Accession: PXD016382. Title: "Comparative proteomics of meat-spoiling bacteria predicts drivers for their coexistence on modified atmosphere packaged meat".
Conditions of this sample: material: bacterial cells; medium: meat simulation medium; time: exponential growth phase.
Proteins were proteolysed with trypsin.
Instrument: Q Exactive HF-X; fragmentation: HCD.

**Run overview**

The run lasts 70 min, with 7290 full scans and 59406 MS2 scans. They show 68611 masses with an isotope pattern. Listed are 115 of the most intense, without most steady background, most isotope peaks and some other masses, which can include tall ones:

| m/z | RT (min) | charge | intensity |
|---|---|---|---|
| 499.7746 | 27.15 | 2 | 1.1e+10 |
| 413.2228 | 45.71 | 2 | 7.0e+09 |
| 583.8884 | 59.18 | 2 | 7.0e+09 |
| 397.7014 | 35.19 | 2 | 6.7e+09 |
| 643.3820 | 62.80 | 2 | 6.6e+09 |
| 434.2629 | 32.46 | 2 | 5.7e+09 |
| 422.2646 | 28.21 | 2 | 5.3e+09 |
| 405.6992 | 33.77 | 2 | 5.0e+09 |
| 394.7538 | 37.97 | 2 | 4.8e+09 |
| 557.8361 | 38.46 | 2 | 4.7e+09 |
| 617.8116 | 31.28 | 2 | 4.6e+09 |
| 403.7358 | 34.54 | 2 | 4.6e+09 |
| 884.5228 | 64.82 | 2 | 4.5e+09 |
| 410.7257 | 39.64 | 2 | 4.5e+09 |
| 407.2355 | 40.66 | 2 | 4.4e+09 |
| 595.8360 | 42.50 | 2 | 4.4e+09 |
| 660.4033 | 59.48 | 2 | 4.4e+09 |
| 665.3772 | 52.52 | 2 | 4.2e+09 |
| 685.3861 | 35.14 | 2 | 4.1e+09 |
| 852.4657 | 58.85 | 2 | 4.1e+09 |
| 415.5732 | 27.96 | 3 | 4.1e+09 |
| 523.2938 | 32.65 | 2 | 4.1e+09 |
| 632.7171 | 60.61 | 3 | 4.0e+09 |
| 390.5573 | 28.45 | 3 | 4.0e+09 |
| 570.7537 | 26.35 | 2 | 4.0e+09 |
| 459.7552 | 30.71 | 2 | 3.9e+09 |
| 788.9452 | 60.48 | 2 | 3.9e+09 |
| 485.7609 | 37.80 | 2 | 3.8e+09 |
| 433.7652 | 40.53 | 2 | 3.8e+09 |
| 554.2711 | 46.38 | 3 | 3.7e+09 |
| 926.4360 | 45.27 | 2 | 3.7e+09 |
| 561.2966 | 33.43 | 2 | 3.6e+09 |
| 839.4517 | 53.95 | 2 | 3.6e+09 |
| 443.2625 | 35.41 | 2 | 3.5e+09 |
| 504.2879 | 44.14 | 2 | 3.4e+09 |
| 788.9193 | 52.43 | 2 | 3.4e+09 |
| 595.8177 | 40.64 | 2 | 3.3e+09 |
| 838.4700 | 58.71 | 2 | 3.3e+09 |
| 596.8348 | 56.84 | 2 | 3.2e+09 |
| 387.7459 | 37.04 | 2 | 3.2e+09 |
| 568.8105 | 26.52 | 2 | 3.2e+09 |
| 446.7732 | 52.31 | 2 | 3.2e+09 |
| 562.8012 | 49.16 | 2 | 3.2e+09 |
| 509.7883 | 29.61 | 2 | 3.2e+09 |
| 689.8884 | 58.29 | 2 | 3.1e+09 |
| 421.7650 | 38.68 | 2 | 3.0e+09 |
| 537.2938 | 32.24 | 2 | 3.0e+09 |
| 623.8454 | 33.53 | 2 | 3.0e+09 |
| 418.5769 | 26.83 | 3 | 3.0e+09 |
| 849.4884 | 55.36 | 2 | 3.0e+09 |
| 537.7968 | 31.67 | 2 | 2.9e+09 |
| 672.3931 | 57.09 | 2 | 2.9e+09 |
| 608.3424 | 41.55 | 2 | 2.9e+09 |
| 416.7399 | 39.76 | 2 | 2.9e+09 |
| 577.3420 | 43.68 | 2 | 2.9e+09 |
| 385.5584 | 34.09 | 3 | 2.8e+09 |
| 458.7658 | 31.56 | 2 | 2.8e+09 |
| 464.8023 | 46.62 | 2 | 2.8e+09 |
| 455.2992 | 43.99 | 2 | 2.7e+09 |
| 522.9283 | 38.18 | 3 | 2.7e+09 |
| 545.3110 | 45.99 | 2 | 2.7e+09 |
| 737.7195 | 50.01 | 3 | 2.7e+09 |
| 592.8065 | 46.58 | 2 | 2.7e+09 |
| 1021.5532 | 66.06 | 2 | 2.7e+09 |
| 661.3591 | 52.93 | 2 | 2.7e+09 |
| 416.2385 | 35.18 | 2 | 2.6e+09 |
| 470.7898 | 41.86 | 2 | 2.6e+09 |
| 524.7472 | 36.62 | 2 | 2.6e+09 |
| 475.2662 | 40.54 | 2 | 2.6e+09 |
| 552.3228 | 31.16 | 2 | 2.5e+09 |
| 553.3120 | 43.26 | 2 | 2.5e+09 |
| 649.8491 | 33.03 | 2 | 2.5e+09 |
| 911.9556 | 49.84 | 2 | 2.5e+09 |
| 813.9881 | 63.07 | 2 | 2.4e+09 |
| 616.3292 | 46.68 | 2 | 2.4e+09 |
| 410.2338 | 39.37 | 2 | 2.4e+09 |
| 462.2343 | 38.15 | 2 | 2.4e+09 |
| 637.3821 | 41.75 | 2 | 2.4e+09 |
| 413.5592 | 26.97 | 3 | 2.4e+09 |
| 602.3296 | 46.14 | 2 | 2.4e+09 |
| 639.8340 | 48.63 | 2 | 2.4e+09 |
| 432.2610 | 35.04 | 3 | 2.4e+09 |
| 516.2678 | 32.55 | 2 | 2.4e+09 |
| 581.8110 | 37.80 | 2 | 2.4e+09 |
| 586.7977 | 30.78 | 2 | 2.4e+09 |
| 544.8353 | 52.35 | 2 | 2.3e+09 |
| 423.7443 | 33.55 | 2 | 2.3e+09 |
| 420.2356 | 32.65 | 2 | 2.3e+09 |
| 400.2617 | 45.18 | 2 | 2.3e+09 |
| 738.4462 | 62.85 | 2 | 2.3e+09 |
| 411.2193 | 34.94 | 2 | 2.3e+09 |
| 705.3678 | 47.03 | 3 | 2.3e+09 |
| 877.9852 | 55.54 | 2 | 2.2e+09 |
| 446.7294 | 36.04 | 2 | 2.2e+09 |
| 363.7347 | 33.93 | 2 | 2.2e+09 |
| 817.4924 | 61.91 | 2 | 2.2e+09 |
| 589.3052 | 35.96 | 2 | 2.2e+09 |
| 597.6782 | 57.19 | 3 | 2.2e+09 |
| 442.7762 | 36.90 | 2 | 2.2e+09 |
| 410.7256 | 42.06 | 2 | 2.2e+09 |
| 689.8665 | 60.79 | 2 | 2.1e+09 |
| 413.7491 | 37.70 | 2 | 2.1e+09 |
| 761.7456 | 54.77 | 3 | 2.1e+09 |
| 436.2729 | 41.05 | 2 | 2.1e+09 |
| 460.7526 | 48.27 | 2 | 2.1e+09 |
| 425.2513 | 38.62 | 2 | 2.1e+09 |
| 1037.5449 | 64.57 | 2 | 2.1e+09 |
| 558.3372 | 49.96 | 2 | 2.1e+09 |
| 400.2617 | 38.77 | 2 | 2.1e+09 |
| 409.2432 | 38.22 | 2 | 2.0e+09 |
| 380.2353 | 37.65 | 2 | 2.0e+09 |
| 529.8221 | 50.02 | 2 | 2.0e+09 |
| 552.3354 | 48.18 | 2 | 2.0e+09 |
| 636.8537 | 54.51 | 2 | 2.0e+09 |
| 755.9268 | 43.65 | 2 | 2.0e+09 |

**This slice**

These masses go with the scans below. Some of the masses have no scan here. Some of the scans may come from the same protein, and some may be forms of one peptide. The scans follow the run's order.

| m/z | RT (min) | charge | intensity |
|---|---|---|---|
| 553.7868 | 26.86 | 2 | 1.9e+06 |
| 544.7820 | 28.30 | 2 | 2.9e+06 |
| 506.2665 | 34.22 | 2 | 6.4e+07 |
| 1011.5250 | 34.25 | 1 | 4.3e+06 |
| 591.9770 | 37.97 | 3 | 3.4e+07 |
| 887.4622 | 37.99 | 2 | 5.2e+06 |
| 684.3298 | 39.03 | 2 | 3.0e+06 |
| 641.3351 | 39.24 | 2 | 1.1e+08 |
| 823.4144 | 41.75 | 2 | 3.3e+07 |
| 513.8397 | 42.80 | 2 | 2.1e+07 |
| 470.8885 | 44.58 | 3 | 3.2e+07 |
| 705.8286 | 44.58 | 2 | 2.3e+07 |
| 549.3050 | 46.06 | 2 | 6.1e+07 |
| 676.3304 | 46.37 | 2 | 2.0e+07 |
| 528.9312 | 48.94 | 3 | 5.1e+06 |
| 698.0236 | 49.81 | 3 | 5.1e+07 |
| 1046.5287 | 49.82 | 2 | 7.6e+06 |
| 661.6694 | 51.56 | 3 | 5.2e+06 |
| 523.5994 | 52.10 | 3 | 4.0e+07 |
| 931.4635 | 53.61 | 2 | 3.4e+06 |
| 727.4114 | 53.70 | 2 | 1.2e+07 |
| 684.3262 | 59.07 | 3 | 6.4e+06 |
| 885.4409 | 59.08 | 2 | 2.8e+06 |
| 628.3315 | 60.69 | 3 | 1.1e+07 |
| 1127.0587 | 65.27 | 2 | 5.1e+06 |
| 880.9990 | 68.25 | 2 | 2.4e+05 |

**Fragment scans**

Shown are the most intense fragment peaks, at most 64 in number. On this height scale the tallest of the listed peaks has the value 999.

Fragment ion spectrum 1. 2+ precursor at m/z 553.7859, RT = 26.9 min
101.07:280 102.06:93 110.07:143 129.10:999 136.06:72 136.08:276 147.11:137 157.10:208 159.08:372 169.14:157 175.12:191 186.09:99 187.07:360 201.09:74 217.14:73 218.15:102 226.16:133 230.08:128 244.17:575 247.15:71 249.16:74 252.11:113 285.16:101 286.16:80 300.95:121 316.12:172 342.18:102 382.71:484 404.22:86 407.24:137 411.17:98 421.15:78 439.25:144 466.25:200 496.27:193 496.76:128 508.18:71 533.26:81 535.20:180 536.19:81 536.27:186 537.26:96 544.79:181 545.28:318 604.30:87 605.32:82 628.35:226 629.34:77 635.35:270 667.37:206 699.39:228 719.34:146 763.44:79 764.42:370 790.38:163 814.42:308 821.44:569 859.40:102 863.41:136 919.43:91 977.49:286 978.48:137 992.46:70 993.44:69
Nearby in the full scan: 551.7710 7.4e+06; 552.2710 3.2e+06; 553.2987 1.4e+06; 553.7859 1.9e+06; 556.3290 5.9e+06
Candidate: NN[+0.9840]NKVEYPK
ID confidence: 55%
Alternatives: N[+0.9840]NNKVEYPK [35%]
Too few site-determining ions to place the modification firmly.
From: Glycosyl transferase family 1 domain-containing protein (CNY62_04685, A0A1D2LXV5)
Annotation, assuming the first: 102.06 immonium E, 129.10 y1-H2O, 136.08 immonium Y, 147.11 y1, 226.16 y2-H2O, 230.08 b2, 244.17 y2, 407.24 y3, 439.25 y7++, 496.76 y8++, 536.27 y4, 544.79 precursor-H2O++, 545.28 precursor-NH3++, 635.35 y5, 763.44 y6, 863.41 b7

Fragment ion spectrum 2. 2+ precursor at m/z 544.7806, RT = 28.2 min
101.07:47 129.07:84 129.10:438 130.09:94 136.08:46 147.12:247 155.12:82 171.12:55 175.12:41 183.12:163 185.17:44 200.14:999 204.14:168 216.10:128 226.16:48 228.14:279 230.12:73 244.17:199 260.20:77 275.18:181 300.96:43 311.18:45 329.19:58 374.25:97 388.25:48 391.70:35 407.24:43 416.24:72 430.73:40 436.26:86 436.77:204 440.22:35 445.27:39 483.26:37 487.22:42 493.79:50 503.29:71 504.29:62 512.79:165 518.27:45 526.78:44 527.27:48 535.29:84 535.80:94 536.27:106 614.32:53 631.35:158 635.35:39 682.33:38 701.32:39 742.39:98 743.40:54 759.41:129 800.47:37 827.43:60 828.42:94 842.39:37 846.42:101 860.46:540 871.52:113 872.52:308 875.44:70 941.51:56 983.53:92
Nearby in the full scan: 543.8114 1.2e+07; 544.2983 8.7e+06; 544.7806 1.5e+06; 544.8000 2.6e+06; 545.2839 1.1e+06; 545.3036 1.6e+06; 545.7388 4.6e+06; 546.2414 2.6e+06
Candidate: NNN[-17.0265]KVEYPK
ID confidence: 70%
From: Glycosyl transferase family 1 domain-containing protein (CNY62_04685, A0A1D2LXV5), if the peptide is right
Annotation: 129.10 y1-H2O, 130.09 y1-NH3, 136.08 immonium Y, 147.12 y1, 226.16 y2-H2O, 244.17 y2, 407.24 y3, 430.73 y7++, 518.27 y4-H2O, 635.35 y5, 682.33 b6, 860.46 y7

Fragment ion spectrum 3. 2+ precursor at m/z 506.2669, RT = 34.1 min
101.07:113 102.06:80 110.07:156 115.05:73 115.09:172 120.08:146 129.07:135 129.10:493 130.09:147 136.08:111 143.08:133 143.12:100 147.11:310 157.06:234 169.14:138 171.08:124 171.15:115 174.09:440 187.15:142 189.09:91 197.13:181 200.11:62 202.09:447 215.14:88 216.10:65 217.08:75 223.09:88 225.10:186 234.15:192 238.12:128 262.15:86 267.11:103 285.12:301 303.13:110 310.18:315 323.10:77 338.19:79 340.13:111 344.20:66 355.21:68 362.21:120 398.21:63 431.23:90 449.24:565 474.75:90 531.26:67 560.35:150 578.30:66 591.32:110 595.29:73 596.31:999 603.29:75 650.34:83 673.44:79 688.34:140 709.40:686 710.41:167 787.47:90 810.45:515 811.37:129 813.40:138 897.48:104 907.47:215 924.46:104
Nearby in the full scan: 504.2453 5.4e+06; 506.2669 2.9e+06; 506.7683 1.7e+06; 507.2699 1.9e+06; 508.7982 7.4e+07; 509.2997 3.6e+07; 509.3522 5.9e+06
Candidate: NSTLFSQSK
ID confidence: 99%
From: Glycosyl transferase family 1 domain-containing protein (CNY62_04685, A0A1D2LXV5)
Annotation: 101.07 immonium Q, 120.08 immonium F, 129.10 y1-H2O, 130.09 y1-NH3, 147.11 y1, 171.08 int ST-H2O, 174.09 a2, 187.15 int TL-CO, 189.09 int ST, 197.13 int TL-H2O, 202.09 b2, 215.14 int TL, 216.10 int SQ, 234.15 y2, 285.12 b3-H2O, 303.13 b3, 344.20 y3-H2O, 355.21 y6++, 362.21 y3, 398.21 b4-H2O, 431.23 y4-H2O, 449.24 y4, 578.30 y5-H2O, 596.31 y5, 709.40 y6, 810.45 y7, 897.48 y8
Further peaks fit a co-eluting peptide: AAGIGSHITDEQYR, charge 3, m/z 506.59; its peaks: 143.08 b2, 200.11 b3, 338.19 y2, 595.29 y4, 811.37 y6, 924.46 y7

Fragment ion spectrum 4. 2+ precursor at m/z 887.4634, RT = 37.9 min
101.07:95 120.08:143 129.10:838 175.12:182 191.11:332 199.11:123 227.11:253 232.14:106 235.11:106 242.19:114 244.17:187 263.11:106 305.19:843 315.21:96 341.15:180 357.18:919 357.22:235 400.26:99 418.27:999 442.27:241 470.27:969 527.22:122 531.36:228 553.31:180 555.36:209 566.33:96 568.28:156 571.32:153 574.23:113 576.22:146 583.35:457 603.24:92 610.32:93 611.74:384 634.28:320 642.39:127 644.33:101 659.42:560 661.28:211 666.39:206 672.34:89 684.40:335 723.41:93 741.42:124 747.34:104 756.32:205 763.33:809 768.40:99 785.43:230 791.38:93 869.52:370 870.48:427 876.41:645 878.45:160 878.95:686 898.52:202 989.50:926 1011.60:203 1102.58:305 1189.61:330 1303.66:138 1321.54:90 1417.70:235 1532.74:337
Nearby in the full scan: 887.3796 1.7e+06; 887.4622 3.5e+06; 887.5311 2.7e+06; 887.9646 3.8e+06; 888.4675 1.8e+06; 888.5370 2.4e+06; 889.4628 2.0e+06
Candidate: KIDNNSILIEC[+57.0215]NQGR
ID confidence: 99%
From: Glycosyl transferase family 1 domain-containing protein (CNY62_04685, A0A1D2LXV5)
Annotation: 101.07 immonium Q, 175.12 y1, 232.14 y2, 242.19 b2, 357.22 b3, 568.28 b5-NH3, 634.28 y5, 672.34 b6, 763.33 y6, 768.40 b7-NH3, 785.43 b7, 876.41 y7, 878.95 precursor-NH3++, 898.52 b8, 989.50 y8, 1011.60 b9, 1102.58 y9, 1189.61 y10, 1303.66 y11, 1417.70 y12, 1532.74 y13

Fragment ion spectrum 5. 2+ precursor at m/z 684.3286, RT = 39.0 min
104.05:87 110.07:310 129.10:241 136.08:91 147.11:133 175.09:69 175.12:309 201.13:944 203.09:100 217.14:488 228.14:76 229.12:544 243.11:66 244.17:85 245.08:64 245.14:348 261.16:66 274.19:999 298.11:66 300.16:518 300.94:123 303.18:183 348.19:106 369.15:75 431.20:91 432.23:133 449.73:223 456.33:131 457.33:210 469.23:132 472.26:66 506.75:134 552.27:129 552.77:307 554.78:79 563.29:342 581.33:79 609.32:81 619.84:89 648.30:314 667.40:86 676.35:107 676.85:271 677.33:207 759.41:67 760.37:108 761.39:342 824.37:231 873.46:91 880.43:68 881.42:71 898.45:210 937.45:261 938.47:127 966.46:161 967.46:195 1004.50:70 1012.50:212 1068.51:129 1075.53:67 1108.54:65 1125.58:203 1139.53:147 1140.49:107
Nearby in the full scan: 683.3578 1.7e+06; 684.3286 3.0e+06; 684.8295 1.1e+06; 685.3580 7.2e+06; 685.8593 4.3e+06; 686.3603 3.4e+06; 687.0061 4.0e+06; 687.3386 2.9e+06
Candidate: DIAMLM[+15.9949]NSQSNK
ID confidence: 99%
From: Glycosyl transferase family 1 domain-containing protein (CNY62_04685, A0A1D2LXV5)
Annotation: 104.05 immonium M, 129.10 y1-H2O, 147.11 y1, 201.13 a2, 229.12 b2, 261.16 y2, 300.16 b3, 348.19 y3, 431.20 b4, 469.23 y8++, 563.29 y5, 677.33 y6, 760.37 y7-CH4SO, 824.37 y7, 873.46 y8-CH4SO, 937.45 y8, 1004.50 y9-CH4SO, 1075.53 y10-CH4SO, 1139.53 y10

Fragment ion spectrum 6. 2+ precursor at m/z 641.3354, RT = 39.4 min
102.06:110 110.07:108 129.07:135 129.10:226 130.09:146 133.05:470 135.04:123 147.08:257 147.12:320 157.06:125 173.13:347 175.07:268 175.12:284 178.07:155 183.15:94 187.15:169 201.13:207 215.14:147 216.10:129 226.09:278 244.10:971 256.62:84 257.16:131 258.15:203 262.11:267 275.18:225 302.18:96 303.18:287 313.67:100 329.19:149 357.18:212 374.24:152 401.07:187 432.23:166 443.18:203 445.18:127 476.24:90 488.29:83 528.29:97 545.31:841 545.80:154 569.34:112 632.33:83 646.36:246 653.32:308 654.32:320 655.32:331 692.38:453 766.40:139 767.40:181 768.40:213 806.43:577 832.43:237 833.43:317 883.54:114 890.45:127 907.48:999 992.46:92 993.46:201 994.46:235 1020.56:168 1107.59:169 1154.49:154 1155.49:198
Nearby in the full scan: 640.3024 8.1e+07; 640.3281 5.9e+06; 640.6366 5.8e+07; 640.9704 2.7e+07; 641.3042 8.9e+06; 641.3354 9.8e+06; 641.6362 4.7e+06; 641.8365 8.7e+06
Candidate: SSSLTNFGNVQK
ID confidence: 99%
From: Glycosyl transferase family 1 domain-containing protein (CNY62_04685, A0A1D2LXV5)
Annotation: 129.10 y1-H2O, 130.09 y1-NH3, 147.08 a2, 147.12 y1, 157.06 b2-H2O, 173.13 int SL-CO, 175.07 b2, 187.15 int LT-CO, 201.13 int SL, 215.14 int LT, 216.10 int TN, 244.10 b3-H2O, 257.16 y2-H2O, 258.15 y2-NH3, 262.11 b3, 275.18 y2, 302.18 int SLT, 329.19 int LTN, 357.18 b4-H2O, 374.24 y3, 476.24 b5, 488.29 y4, 528.29 y5-NH3, 545.31 y5, 632.33 precursor-H2O++, 692.38 y6, 806.43 y7, 890.45 y8-NH3, 907.48 y8, 1020.56 y9, 1107.59 y10
Further peaks fit a co-eluting peptide: HGM[+15.9949]TPIIC[+57.0215]C[+57.0215]GETLEQR, charge 3, m/z 639.97; its peaks: 175.12 y1, 303.18 y2, 432.23 y3, 443.18 b4, 646.36 y5, 653.32 b6, 766.40 b7, 832.43 y7, 992.46 y8

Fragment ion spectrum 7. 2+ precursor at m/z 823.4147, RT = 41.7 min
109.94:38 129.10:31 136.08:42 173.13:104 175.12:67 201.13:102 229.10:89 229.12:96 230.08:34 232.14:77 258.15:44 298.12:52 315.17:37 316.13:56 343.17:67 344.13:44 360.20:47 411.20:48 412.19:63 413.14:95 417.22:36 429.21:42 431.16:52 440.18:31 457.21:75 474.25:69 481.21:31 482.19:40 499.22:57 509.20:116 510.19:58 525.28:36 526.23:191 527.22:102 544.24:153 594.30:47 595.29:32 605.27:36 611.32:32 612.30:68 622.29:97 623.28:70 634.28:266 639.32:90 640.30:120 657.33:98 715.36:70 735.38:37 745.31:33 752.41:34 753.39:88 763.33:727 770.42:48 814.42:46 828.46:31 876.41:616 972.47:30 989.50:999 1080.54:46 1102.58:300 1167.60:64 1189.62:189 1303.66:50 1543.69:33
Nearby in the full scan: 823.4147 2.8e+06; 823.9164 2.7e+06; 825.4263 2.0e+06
Against scan 4, this peptide measures about 128.10 Da lighter. Shared peaks include scan 4's y2, y5, y6, y7, y8, y9, y10 and y11. Moved by the same mass: that scan's b3 to 229.12 (b2 here), b6 to 544.24 (b5 here), b7 to 657.33 (b6 here), b8 to 770.42 (b7 here).
Candidate: IDNNSILIEC[+57.0215]NQGR
ID confidence: 99%
From: Glycosyl transferase family 1 domain-containing protein (CNY62_04685, A0A1D2LXV5)
Annotation: 175.12 y1, 201.13 a2, 229.10 int NN, 229.12 b2, 230.08 int DN, 232.14 y2, 298.12 int NNS-H2O, 315.17 a3, 316.13 int NNS, 343.17 b3, 344.13 int DNN, 360.20 y3, 429.21 a4, 431.16 int DNNS, 440.18 b4-NH3, 457.21 b4, 474.25 y4, 526.23 b5-H2O, 527.22 b5-NH3, 544.24 b5, 634.28 y5, 639.32 b6-H2O, 640.30 b6-NH3, 657.33 b6, 745.31 y6-H2O, 752.41 b7-H2O, 753.39 b7-NH3, 763.33 y6, 770.42 b7, 876.41 y7, 972.47 y8-NH3, 989.50 y8, 1102.58 y9, 1189.62 y10, 1303.66 y11

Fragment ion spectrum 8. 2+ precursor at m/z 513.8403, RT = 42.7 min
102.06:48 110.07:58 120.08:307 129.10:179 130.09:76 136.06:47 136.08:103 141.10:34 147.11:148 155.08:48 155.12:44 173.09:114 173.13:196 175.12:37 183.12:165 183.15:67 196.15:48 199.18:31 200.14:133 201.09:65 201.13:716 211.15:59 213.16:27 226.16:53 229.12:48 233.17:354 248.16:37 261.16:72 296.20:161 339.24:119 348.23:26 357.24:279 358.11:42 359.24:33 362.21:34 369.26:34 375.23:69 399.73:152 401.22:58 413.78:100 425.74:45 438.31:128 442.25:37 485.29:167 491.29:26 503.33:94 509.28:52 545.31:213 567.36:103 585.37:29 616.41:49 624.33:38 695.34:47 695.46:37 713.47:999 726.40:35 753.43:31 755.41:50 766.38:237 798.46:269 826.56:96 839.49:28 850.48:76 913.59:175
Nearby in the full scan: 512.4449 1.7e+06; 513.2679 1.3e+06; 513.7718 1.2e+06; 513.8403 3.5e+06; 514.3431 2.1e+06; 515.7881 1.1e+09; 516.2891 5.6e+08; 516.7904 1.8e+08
Candidate: ISIPIKVEK
ID confidence: 99%
From: Glycosyl transferase family 1 domain-containing protein (CNY62_04685, A0A1D2LXV5)
Annotation: 102.06 immonium E, 129.10 y1-H2O, 130.09 y1-NH3, 147.11 y1, 173.13 a2, 183.12 b2-H2O, 183.15 int IP-CO, 201.13 b2, 211.15 int IP, 229.12 int VE, 296.20 b3-H2O, 339.24 int PIK, 348.23 y6-H2O++, 357.24 y6++, 375.23 y3, 413.78 y7++, 438.31 int PIKV, 503.33 y4, 567.36 int PIKVE, 616.41 y5, 695.46 y6-H2O, 713.47 y6, 826.56 y7, 913.59 y8

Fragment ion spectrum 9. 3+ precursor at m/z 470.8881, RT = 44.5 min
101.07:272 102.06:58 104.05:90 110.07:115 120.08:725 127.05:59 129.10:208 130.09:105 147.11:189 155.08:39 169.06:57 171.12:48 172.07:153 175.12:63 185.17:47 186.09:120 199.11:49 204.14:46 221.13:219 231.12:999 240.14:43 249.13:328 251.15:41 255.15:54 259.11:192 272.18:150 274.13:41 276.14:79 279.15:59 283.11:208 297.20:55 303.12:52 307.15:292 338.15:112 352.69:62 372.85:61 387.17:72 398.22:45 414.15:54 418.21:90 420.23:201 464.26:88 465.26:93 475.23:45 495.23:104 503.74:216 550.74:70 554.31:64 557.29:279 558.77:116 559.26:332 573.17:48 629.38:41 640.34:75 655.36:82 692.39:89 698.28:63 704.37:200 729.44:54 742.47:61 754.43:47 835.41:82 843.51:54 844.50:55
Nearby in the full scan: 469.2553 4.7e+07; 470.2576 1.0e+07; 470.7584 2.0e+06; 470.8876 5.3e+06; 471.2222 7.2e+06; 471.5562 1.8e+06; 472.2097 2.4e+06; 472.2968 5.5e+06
Candidate: EFQGNMFHLC[+57.0215]K
ID confidence: 99%
From: Glycosyl transferase family 1 domain-containing protein (CNY62_04685, A0A1D2LXV5)
Annotation: 101.07 immonium Q, 102.06 a1, 104.05 immonium M, 110.07 immonium H, 120.08 immonium F, 129.10 y1-H2O, 130.09 y1-NH3, 147.11 y1, 172.07 int GN, 249.13 a2, 251.15 int HL, 259.11 b2-H2O, 274.13 int LC[+57.0215], 276.14 int FQ, 279.15 y4++, 303.12 int GNM, 307.15 y2, 352.69 y5++, 387.17 b3-H2O, 398.22 int FHL, 418.21 y6++, 420.23 y3, 475.23 y7++, 495.23 y8-NH3++, 503.74 y8++, 557.29 y4, 559.26 y9-NH3++, 704.37 y5, 835.41 y6

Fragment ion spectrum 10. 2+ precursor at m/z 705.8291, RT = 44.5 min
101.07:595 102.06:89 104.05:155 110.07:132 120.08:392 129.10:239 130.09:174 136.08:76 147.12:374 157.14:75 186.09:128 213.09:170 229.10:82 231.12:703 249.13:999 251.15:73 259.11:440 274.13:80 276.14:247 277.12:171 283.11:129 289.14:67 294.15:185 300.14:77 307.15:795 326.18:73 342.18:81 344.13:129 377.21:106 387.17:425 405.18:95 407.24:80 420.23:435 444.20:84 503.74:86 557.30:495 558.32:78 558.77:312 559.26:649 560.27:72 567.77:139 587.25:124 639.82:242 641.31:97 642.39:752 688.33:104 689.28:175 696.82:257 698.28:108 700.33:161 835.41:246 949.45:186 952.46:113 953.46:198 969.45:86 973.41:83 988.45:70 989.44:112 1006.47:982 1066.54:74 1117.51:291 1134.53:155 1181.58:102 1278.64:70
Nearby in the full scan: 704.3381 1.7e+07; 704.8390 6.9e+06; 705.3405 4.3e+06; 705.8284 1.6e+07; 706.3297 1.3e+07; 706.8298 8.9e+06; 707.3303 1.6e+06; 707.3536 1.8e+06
The same neutral mass as scan 9, in a different charge state and at about the same time. Shared peaks include that scan's y1, y2, y3, y4, y6 and y8++.
Candidate: EFQGNMFHLC[+57.0215]K
ID confidence: 99%
From: Glycosyl transferase family 1 domain-containing protein (CNY62_04685, A0A1D2LXV5)
Annotation: 101.07 immonium Q, 102.06 a1, 104.05 immonium M, 110.07 immonium H, 120.08 immonium F, 129.10 y1-H2O, 130.09 y1-NH3, 147.12 y1, 186.09 int QG, 249.13 a2, 251.15 int HL, 259.11 b2-H2O, 274.13 int LC[+57.0215], 276.14 int FQ, 277.12 b2, 289.14 y2-H2O, 300.14 int QGN, 307.15 y2, 387.17 b3-H2O, 405.18 b3, 420.23 y3, 444.20 b4-H2O, 503.74 y8++, 557.30 y4, 559.26 y9-NH3++, 567.77 y9++, 641.31 y10++, 689.28 b6-H2O, 696.82 precursor-H2O++, 835.41 y6, 949.45 y7, 973.41 b8-H2O, 989.44 y8-NH3, 1006.47 y8, 1117.51 y9-NH3, 1134.53 y9

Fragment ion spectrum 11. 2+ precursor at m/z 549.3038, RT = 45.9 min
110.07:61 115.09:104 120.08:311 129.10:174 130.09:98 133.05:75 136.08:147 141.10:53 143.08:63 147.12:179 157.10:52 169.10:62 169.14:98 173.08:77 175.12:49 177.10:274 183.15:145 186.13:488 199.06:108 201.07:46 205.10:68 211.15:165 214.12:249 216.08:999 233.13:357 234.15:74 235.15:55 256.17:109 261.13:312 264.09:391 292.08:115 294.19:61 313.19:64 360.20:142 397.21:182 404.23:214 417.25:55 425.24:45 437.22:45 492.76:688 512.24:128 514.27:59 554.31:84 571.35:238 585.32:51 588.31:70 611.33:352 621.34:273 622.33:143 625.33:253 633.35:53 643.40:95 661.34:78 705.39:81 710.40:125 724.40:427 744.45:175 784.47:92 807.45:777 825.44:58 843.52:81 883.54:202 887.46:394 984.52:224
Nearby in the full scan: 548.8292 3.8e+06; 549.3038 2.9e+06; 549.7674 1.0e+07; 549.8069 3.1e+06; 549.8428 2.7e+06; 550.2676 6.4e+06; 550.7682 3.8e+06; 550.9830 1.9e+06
Candidate: IPYVIDYSK
ID confidence: 99%
From: Glycosyl transferase family 1 domain-containing protein (CNY62_04685, A0A1D2LXV5)
Annotation: 129.10 y1-H2O, 130.09 y1-NH3, 136.08 immonium Y, 147.12 y1, 183.15 a2, 211.15 b2, 234.15 y2, 360.20 int PYV, 397.21 y3, 492.76 y8++, 512.24 y4, 588.31 int PYVID, 625.33 y5, 724.40 y6, 887.46 y7, 984.52 y8
Further peaks fit a co-eluting peptide: GVVVTGGGALLR, charge 2, m/z 549.84; its peaks: 157.10 b2, 175.12 y1, 256.17 b3, 643.40 y7, 744.45 y8, 843.52 y9

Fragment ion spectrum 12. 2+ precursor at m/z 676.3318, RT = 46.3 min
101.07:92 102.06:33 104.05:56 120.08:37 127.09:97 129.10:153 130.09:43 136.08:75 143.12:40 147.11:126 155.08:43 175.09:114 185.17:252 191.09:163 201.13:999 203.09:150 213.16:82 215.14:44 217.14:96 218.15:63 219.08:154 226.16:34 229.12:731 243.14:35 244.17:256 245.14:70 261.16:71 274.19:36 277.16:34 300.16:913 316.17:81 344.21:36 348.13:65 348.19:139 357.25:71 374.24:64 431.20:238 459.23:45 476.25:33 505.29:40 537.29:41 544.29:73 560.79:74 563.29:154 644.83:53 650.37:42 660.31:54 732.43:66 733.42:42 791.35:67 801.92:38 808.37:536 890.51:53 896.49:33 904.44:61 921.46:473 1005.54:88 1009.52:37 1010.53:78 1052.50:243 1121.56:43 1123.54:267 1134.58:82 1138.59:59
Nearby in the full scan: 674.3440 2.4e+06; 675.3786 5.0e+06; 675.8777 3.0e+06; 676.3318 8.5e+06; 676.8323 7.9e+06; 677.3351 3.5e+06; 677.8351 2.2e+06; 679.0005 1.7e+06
Relative to scan 5, this peptide measures about 15.99 Da lighter. The peaks in common include scan 5's b2, b3, b4, y1, y2, y3 and y5. Moved by the same mass: scan 5's y7 to 808.37, y8 to 921.46, y10 to 1123.54.
Candidate: DIAMLMNSQSNK
ID confidence: 99%
From: Glycosyl transferase family 1 domain-containing protein (CNY62_04685, A0A1D2LXV5)
Annotation: 101.07 immonium Q, 104.05 immonium M, 129.10 y1-H2O, 130.09 y1-NH3, 147.11 y1, 175.09 int AM-CO, 201.13 a2, 203.09 int AM, 217.14 int ML-CO, 229.12 b2, 245.14 int ML, 261.16 y2, 300.16 b3, 316.17 int IAM, 348.19 y3, 431.20 b4, 459.23 y4-NH3, 476.25 y4, 544.29 b5, 563.29 y5, 660.31 y6-NH3, 791.35 y7-NH3, 808.37 y7, 904.44 y8-NH3, 921.46 y8, 1052.50 y9, 1123.54 y10

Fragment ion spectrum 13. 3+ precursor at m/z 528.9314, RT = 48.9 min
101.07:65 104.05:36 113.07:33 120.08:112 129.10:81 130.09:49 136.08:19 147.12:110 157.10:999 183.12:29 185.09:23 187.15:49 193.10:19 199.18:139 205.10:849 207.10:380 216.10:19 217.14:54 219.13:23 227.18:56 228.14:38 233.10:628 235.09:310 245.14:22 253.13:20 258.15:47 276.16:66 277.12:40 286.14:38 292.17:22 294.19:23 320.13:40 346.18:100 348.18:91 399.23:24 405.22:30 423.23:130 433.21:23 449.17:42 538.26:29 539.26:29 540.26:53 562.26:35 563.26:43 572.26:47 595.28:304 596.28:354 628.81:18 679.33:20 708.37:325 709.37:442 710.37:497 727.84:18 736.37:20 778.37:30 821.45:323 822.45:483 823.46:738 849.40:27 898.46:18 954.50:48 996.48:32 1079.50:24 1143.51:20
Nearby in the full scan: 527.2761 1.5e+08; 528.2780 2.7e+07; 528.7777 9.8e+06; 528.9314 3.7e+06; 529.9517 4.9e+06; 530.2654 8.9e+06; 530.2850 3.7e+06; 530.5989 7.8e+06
Candidate: INTIM[+15.9949]FAHTDMFK
ID confidence: 90%
From: Glycosyl transferase family 1 domain-containing protein (CNY62_04685, A0A1D2LXV5)
Annotation: 104.05 immonium M, 120.08 immonium F, 129.10 y1-H2O, 130.09 y1-NH3, 147.12 y1, 228.14 b2, 294.19 y2, 540.26 y4, 563.26 y9-H2O++, 572.26 y9++, 628.81 y10++, 679.33 y11++, 727.84 y12-NH3++, 778.37 y6, 849.40 y7, 996.48 y8, 1143.51 y9

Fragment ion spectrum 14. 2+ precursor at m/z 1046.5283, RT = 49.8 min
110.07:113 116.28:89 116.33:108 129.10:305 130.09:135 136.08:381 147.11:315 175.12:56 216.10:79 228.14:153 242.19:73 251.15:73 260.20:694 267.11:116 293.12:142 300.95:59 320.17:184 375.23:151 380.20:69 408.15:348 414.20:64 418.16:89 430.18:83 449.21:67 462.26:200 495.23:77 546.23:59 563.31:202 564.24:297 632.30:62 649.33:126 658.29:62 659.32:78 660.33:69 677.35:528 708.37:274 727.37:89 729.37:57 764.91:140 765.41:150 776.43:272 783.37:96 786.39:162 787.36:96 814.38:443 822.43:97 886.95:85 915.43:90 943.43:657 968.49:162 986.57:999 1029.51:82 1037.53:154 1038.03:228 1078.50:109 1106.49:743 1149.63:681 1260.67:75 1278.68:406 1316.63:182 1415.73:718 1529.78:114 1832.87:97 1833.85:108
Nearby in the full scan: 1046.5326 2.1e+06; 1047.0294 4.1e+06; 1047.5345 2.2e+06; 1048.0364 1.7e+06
Candidate: GVYEDIHEYPIVNTSDLK
ID confidence: 99%
From: Glycosyl transferase family 1 domain-containing protein (CNY62_04685, A0A1D2LXV5)
Annotation: 110.07 immonium H, 129.10 a2, 130.09 y1-NH3, 136.08 immonium Y, 147.11 y1, 216.10 int NT, 242.19 y2-H2O, 251.15 int IH, 260.20 y2, 267.11 int HE, 293.12 int YE, 320.17 b3, 375.23 y3, 380.20 int IHE, 408.15 int YED, 418.16 int NTSD, 430.18 int HEY, 449.21 b4, 462.26 y4, 495.23 int EDIH, 546.23 b5-H2O, 563.31 y5, 564.24 b5, 659.32 b6-H2O, 660.33 y6-NH3, 677.35 y6, 708.37 y12++, 764.91 y13++, 765.41 y13++ 13C, 776.43 y7, 786.39 a7, 814.38 b7, 822.43 y14++, 886.95 y15++, 915.43 a8, 943.43 b8, 968.49 y16++, 986.57 y9, 1037.53 precursor-H2O++, 1038.03 precursor-NH3++, 1078.50 a9, 1106.49 b9, 1149.63 y10, 1260.67 y11-H2O, 1278.68 y11, 1316.63 b11, 1415.73 y12, 1832.87 b16

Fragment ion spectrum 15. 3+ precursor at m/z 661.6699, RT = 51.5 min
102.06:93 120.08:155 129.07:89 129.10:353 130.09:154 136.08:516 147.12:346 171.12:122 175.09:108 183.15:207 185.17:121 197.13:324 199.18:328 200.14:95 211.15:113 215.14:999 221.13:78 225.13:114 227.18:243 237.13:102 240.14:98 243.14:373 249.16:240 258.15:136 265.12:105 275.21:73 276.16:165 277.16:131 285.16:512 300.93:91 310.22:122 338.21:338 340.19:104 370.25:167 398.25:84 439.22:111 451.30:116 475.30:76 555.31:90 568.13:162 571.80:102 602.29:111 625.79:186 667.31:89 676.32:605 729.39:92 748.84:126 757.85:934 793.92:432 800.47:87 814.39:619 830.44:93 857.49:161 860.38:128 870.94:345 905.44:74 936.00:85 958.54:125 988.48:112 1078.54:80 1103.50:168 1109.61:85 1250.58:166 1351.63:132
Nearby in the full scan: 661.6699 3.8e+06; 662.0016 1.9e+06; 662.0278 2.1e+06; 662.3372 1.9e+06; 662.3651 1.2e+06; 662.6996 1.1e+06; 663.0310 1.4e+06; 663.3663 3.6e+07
Candidate: EIILYTFDKEEYYEK
ID confidence: 99%
From: Glycosyl transferase family 1 domain-containing protein (CNY62_04685, A0A1D2LXV5)
Annotation: 102.06 a1, 120.08 immonium F, 129.10 y1-H2O, 130.09 y1-NH3, 136.08 immonium Y, 147.12 y1, 199.18 int II-CO, 215.14 a2, 225.13 b2-H2O, 227.18 int II, 237.13 int YT-CO, 243.14 b2, 249.16 int LY-CO, 258.15 y2-H2O, 265.12 int YT, 276.16 y2, 277.16 int LY, 338.21 b3-H2O, 439.22 y3, 451.30 b4-H2O, 602.29 y4, 625.79 y9++, 667.31 y10-H2O++, 676.32 y10++, 748.84 y11-H2O++, 757.85 y11++, 814.39 y12++, 860.38 y6, 870.94 y13++, 988.48 y7, 1103.50 y8, 1250.58 y9, 1351.63 y10

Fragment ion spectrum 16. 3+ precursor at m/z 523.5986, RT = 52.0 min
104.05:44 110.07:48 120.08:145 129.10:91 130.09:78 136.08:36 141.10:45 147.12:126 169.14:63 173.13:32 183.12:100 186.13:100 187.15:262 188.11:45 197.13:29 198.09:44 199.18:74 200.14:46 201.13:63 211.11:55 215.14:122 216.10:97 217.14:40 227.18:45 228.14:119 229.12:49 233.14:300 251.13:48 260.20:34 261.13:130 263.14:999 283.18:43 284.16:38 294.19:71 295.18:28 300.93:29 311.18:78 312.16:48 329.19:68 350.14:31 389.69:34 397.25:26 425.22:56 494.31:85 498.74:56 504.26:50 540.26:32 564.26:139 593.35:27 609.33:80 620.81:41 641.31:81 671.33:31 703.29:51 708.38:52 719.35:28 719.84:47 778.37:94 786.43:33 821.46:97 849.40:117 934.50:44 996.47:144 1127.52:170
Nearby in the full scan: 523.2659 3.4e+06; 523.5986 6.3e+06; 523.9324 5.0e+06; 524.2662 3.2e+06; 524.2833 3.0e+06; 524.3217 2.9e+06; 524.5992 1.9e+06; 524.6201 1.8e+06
Relative to scan 13, this peptide measures about 16.00 Da lighter. Shared peaks include scan 13's b2, y1, y2, y4, y6, y7 and y8. Shifted by that mass, divided by the ion's charge: that scan's y9 to 1127.52, y9++ to 564.26, y10++ to 620.81, y11++ to 671.33.
Candidate: INTIMFAHTDMFK
ID confidence: 99%
From: Glycosyl transferase family 1 domain-containing protein (CNY62_04685, A0A1D2LXV5)
Annotation: 104.05 immonium M, 110.07 immonium H, 120.08 immonium F, 129.10 y1-H2O, 130.09 y1-NH3, 147.12 y1, 200.14 a2, 211.11 b2-NH3, 228.14 b2, 294.19 y2, 311.18 b3-H2O, 312.16 b3-NH3, 329.19 b3, 389.69 y6++, 425.22 y3, 498.74 y8++, 540.26 y4, 564.26 y9++, 620.81 y10++, 641.31 y5, 671.33 y11++, 719.35 y12-H2O++, 719.84 y12-NH3++, 778.37 y6, 849.40 y7, 996.47 y8, 1127.52 y9

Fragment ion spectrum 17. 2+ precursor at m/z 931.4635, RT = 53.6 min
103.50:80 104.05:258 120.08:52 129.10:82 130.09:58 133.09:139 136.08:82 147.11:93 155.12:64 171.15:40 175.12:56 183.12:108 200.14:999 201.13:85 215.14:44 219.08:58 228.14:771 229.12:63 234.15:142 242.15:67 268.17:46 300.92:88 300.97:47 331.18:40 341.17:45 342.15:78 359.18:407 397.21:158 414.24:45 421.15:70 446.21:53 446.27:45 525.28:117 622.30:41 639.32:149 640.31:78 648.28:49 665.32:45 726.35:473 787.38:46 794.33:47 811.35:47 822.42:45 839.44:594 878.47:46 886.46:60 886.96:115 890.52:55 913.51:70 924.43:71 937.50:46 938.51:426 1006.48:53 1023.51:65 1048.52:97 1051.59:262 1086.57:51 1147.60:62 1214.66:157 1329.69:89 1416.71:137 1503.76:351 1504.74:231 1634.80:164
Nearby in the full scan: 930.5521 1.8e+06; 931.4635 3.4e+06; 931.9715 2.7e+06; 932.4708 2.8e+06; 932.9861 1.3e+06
Candidate: NLMSSDYLVLSNQYSK
ID confidence: 99%
From: Glycosyl transferase family 1 domain-containing protein (CNY62_04685, A0A1D2LXV5)
Annotation: 104.05 immonium M, 129.10 y1-H2O, 130.09 y1-NH3, 136.08 immonium Y, 147.11 y1, 183.12 int LS-H2O, 200.14 a2, 201.13 int LS, 219.08 int MS, 228.14 b2, 234.15 y2, 331.18 a3, 341.17 b3-H2O, 342.15 b3-NH3, 359.18 b3, 397.21 y3, 414.24 int VLSN, 421.15 int MSSD, 446.21 b4, 525.28 y4, 622.30 y5-NH3, 639.32 y5, 648.28 b6, 726.35 y6, 811.35 b7, 839.44 y7, 924.43 b8, 938.51 y8, 1051.59 y9, 1214.66 y10, 1329.69 y11, 1416.71 y12, 1503.76 y13, 1634.80 y14

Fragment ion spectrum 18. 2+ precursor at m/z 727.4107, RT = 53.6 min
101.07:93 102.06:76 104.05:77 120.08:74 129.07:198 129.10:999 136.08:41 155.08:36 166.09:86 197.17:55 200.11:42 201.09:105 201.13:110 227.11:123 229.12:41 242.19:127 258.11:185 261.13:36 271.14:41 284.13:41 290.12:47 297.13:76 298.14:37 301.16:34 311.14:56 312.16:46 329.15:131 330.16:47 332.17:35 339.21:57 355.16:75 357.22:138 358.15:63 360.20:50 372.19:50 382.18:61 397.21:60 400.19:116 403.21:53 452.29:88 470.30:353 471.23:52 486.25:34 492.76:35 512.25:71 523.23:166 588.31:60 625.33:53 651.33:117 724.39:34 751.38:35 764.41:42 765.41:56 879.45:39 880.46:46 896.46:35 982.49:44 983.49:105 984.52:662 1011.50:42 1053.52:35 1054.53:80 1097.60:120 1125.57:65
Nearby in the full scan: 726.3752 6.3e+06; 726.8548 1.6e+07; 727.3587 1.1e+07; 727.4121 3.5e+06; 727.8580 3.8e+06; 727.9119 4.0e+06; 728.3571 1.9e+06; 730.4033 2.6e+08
Against scan 11, this peptide measures about 356.21 Da heavier. Recurring here: that scan's y3, y4, y5, y6, y8 and y8++.
Candidate: DLKIPYVIDYSK
ID confidence: 99%
From: Glycosyl transferase family 1 domain-containing protein (CNY62_04685, A0A1D2LXV5)
Annotation: 129.10 y1-H2O, 136.08 immonium Y, 201.13 a2, 229.12 b2, 339.21 b3-H2O, 357.22 b3, 360.20 int PYV, 397.21 y3, 452.29 b4-H2O, 470.30 b4, 492.76 y8++, 512.25 y4, 588.31 int PYVID, 625.33 y5, 724.39 y6, 751.38 int PYVIDY, 984.52 y8, 1097.60 y9

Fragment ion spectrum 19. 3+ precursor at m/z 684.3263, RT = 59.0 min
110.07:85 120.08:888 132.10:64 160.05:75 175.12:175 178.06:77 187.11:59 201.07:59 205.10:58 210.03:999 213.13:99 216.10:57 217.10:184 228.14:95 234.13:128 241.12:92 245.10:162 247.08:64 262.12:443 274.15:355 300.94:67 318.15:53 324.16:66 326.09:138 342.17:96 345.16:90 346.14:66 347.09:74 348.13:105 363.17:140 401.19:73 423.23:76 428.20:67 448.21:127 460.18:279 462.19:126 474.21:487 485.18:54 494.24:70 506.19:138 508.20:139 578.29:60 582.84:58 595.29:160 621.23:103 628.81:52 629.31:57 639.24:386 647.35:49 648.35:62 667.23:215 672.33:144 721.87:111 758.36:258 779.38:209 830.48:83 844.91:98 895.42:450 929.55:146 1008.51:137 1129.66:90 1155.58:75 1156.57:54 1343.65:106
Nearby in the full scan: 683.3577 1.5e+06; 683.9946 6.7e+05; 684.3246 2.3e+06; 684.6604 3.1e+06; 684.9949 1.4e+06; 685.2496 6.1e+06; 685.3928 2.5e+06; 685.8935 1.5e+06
Candidate: FNTMDVSTFIHYTGFDR
ID confidence: 99%
From: Glycosyl transferase family 1 domain-containing protein (CNY62_04685, A0A1D2LXV5)
Annotation: 110.07 immonium H, 120.08 immonium F, 175.12 y1, 187.11 int VS, 216.10 int NT, 234.13 a2, 245.10 b2-NH3, 247.08 int MD, 262.12 b2, 345.16 b3-H2O, 346.14 b3-NH3, 348.13 int TMD, 363.17 b3, 448.21 y7++, 494.24 y4, 578.29 y9++, 595.29 y5, 628.81 y10++, 672.33 y11++, 721.87 y12++, 758.36 y6, 779.38 y13++, 844.91 y14++, 895.42 y7, 1008.51 y8, 1155.58 y9, 1343.65 y11

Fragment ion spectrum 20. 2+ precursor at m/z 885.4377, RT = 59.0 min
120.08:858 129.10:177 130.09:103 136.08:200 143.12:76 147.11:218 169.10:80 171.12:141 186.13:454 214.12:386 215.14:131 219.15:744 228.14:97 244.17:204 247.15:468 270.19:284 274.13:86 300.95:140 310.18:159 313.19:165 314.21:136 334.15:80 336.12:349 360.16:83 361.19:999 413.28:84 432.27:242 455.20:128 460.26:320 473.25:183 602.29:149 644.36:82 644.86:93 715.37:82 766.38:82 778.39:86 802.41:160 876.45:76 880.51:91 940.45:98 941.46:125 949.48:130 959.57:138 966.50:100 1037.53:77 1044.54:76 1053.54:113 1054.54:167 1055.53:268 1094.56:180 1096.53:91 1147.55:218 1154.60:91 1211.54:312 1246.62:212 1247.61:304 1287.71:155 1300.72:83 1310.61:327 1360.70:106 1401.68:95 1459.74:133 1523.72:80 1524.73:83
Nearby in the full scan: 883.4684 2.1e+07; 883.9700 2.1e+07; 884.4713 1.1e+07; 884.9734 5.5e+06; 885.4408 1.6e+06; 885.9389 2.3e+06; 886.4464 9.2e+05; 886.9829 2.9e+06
Candidate: FVNVVDM[+15.9949]FSLEYYK
ID confidence: 99%
From: Glycosyl transferase family 1 domain-containing protein (CNY62_04685, A0A1D2LXV5)
Annotation: 120.08 immonium F, 129.10 y1-H2O, 130.09 y1-NH3, 136.08 immonium Y, 147.11 y1, 186.13 int VN-CO, 214.12 int VN, 219.15 a2, 247.15 b2, 310.18 y2, 313.19 int VNV, 361.19 b3, 432.27 a4, 460.26 b4, 473.25 y3, 602.29 y4, 715.37 y5, 802.41 y6, 949.48 y7, 1096.53 y8, 1147.55 y9-CH4SO, 1211.54 y9, 1246.62 y10-CH4SO, 1310.61 y10, 1523.72 y12, 1524.73 y12 13C

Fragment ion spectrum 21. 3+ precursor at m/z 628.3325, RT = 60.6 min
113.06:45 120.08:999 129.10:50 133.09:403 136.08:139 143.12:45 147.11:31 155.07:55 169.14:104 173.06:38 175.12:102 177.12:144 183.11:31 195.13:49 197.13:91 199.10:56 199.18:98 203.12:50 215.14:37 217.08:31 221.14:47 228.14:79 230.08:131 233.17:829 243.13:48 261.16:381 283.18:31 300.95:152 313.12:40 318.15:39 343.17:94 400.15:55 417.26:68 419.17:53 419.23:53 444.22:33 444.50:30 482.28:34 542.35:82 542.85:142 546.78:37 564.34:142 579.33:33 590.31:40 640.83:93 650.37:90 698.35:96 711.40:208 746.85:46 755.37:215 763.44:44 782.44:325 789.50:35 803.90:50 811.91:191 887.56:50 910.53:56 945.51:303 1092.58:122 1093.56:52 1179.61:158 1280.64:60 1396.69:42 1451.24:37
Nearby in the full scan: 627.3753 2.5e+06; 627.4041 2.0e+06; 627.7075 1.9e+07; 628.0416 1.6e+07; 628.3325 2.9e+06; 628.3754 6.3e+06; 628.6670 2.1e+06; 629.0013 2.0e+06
Candidate: FLINDTSFYAFFNKR
ID confidence: 99%
From: Glycosyl transferase family 1 domain-containing protein (CNY62_04685, A0A1D2LXV5)
Annotation: 120.08 immonium F, 136.08 immonium Y, 175.12 y1, 217.08 int DT, 228.14 int IN, 230.08 int ND, 233.17 a2, 261.16 b2, 343.17 int IND, 417.26 y3, 444.22 int INDT, 546.78 y8++, 564.34 y4, 590.31 y9++, 640.83 y10++, 698.35 y11++, 711.40 y5, 746.85 y12-NH3++, 755.37 y12++, 782.44 y6, 811.91 y13++, 945.51 y7, 1092.58 y8, 1179.61 y9, 1280.64 y10

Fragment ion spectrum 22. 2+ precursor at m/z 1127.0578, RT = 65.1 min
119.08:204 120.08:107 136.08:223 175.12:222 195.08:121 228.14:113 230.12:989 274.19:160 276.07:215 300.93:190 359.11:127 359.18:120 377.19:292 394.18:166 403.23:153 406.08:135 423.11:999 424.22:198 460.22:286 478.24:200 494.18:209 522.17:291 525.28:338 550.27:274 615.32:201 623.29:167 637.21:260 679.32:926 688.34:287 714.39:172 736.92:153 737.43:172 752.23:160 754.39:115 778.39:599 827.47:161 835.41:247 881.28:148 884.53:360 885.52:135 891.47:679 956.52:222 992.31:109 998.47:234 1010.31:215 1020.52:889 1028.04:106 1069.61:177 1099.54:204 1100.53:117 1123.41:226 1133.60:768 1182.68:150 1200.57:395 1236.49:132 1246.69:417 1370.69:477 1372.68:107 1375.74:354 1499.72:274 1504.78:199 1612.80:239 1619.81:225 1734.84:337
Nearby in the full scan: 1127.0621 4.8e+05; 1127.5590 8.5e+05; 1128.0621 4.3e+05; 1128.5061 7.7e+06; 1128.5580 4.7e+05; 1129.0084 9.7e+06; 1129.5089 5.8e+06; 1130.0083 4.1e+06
Candidate: TQFTYLEGLTTYFYTNYK
ID confidence: 99%
From: Glycosyl transferase family 1 domain-containing protein (CNY62_04685, A0A1D2LXV5)
Annotation: 120.08 immonium F, 136.08 immonium Y, 230.12 b2, 359.18 b3-H2O, 377.19 b3, 424.22 y3, 460.22 b4-H2O, 478.24 b4, 525.28 y4, 623.29 b5-H2O, 688.34 y5, 754.39 b6, 835.41 y6, 998.47 y7, 1099.54 y8, 1200.57 y9, 1370.69 y11, 1499.72 y12, 1612.80 y13

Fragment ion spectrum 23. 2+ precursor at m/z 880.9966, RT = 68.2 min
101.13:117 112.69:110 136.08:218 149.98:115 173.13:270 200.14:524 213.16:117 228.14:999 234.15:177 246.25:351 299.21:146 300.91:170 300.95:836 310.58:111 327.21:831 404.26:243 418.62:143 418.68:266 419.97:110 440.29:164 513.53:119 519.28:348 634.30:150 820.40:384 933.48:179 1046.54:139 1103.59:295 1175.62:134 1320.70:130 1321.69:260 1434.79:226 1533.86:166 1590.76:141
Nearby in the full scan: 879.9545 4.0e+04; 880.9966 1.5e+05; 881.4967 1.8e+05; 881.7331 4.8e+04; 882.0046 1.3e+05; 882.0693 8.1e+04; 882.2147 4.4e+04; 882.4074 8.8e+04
Candidate: NIVIFAGLLWDN[+0.9840]GISK
ID confidence: 99%
From: Glycosyl transferase family 1 domain-containing protein (CNY62_04685, A0A1D2LXV5)
Annotation: 200.14 a2, 213.16 int IV, 228.14 b2, 234.15 y2, 299.21 a3, 327.21 b3, 404.26 y4, 440.29 b4, 519.28 y5, 634.30 y6, 820.40 y7, 933.48 y8, 1103.59 y10, 1321.69 y12, 1434.79 y13, 1533.86 y14

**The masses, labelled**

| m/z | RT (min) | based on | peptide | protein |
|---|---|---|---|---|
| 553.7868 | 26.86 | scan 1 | NN[+0.9840]NKVEYPK (site uncertain) | Glycosyl transferase family 1 domain-containing protein (A0A1D2LXV5) |
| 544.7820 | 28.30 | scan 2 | NNN[-17.0265]KVEYPK (uncertain) | Glycosyl transferase family 1 domain-containing protein (A0A1D2LXV5), if the peptide is right |
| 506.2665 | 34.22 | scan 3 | NSTLFSQSK | Glycosyl transferase family 1 domain-containing protein (A0A1D2LXV5) |
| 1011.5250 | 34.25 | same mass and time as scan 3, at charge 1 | NSTLFSQSK | Glycosyl transferase family 1 domain-containing protein (A0A1D2LXV5) |
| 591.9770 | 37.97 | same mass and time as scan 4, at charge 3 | KIDNNSILIEC[+57.0215]NQGR | Glycosyl transferase family 1 domain-containing protein (A0A1D2LXV5) |
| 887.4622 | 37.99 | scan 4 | KIDNNSILIEC[+57.0215]NQGR | Glycosyl transferase family 1 domain-containing protein (A0A1D2LXV5) |
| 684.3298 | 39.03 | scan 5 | DIAMLM[+15.9949]NSQSNK | Glycosyl transferase family 1 domain-containing protein (A0A1D2LXV5) |
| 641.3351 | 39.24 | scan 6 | SSSLTNFGNVQK | Glycosyl transferase family 1 domain-containing protein (A0A1D2LXV5) |
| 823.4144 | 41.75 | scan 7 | IDNNSILIEC[+57.0215]NQGR | Glycosyl transferase family 1 domain-containing protein (A0A1D2LXV5) |
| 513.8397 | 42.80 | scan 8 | ISIPIKVEK | Glycosyl transferase family 1 domain-containing protein (A0A1D2LXV5) |
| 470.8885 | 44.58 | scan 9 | EFQGNMFHLC[+57.0215]K | Glycosyl transferase family 1 domain-containing protein (A0A1D2LXV5) |
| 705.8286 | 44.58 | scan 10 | EFQGNMFHLC[+57.0215]K | Glycosyl transferase family 1 domain-containing protein (A0A1D2LXV5) |
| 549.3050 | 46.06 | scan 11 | IPYVIDYSK | Glycosyl transferase family 1 domain-containing protein (A0A1D2LXV5) |
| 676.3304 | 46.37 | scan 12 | DIAMLMNSQSNK | Glycosyl transferase family 1 domain-containing protein (A0A1D2LXV5) |
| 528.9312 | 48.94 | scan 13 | INTIM[+15.9949]FAHTDMFK | Glycosyl transferase family 1 domain-containing protein (A0A1D2LXV5) |
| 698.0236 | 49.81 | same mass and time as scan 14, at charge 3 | GVYEDIHEYPIVNTSDLK | Glycosyl transferase family 1 domain-containing protein (A0A1D2LXV5) |
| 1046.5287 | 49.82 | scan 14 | GVYEDIHEYPIVNTSDLK | Glycosyl transferase family 1 domain-containing protein (A0A1D2LXV5) |
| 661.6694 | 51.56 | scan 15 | EIILYTFDKEEYYEK | Glycosyl transferase family 1 domain-containing protein (A0A1D2LXV5) |
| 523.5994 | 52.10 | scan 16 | INTIMFAHTDMFK | Glycosyl transferase family 1 domain-containing protein (A0A1D2LXV5) |
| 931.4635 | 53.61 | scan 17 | NLMSSDYLVLSNQYSK | Glycosyl transferase family 1 domain-containing protein (A0A1D2LXV5) |
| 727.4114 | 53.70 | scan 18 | DLKIPYVIDYSK | Glycosyl transferase family 1 domain-containing protein (A0A1D2LXV5) |
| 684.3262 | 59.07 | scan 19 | FNTMDVSTFIHYTGFDR | Glycosyl transferase family 1 domain-containing protein (A0A1D2LXV5) |
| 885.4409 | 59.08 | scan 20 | FVNVVDM[+15.9949]FSLEYYK | Glycosyl transferase family 1 domain-containing protein (A0A1D2LXV5) |
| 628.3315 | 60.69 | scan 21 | FLINDTSFYAFFNKR | Glycosyl transferase family 1 domain-containing protein (A0A1D2LXV5) |
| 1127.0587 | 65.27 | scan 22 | TQFTYLEGLTTYFYTNYK | Glycosyl transferase family 1 domain-containing protein (A0A1D2LXV5) |
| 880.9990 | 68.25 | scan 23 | NIVIFAGLLWDN[+0.9840]GISK | Glycosyl transferase family 1 domain-containing protein (A0A1D2LXV5) |

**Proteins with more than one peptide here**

- Scans 1, 3, 4, 5, 6, 7, 8, 9, 10, 11, 12, 13, 14, 15, 16, 17, 18, 19, 20, 21, 22 and 23: 19 peptides of Glycosyl transferase family 1 domain-containing protein (CNY62_04685, A0A1D2LXV5). These scans cover residues 28-53, 64-72, 88-101, 108-122, 142-169, 194-202, 308-322, 324-341, 349-357, 400-415, 450-479 and 506-547 of its 891 residues. Scan 2 may belong here too.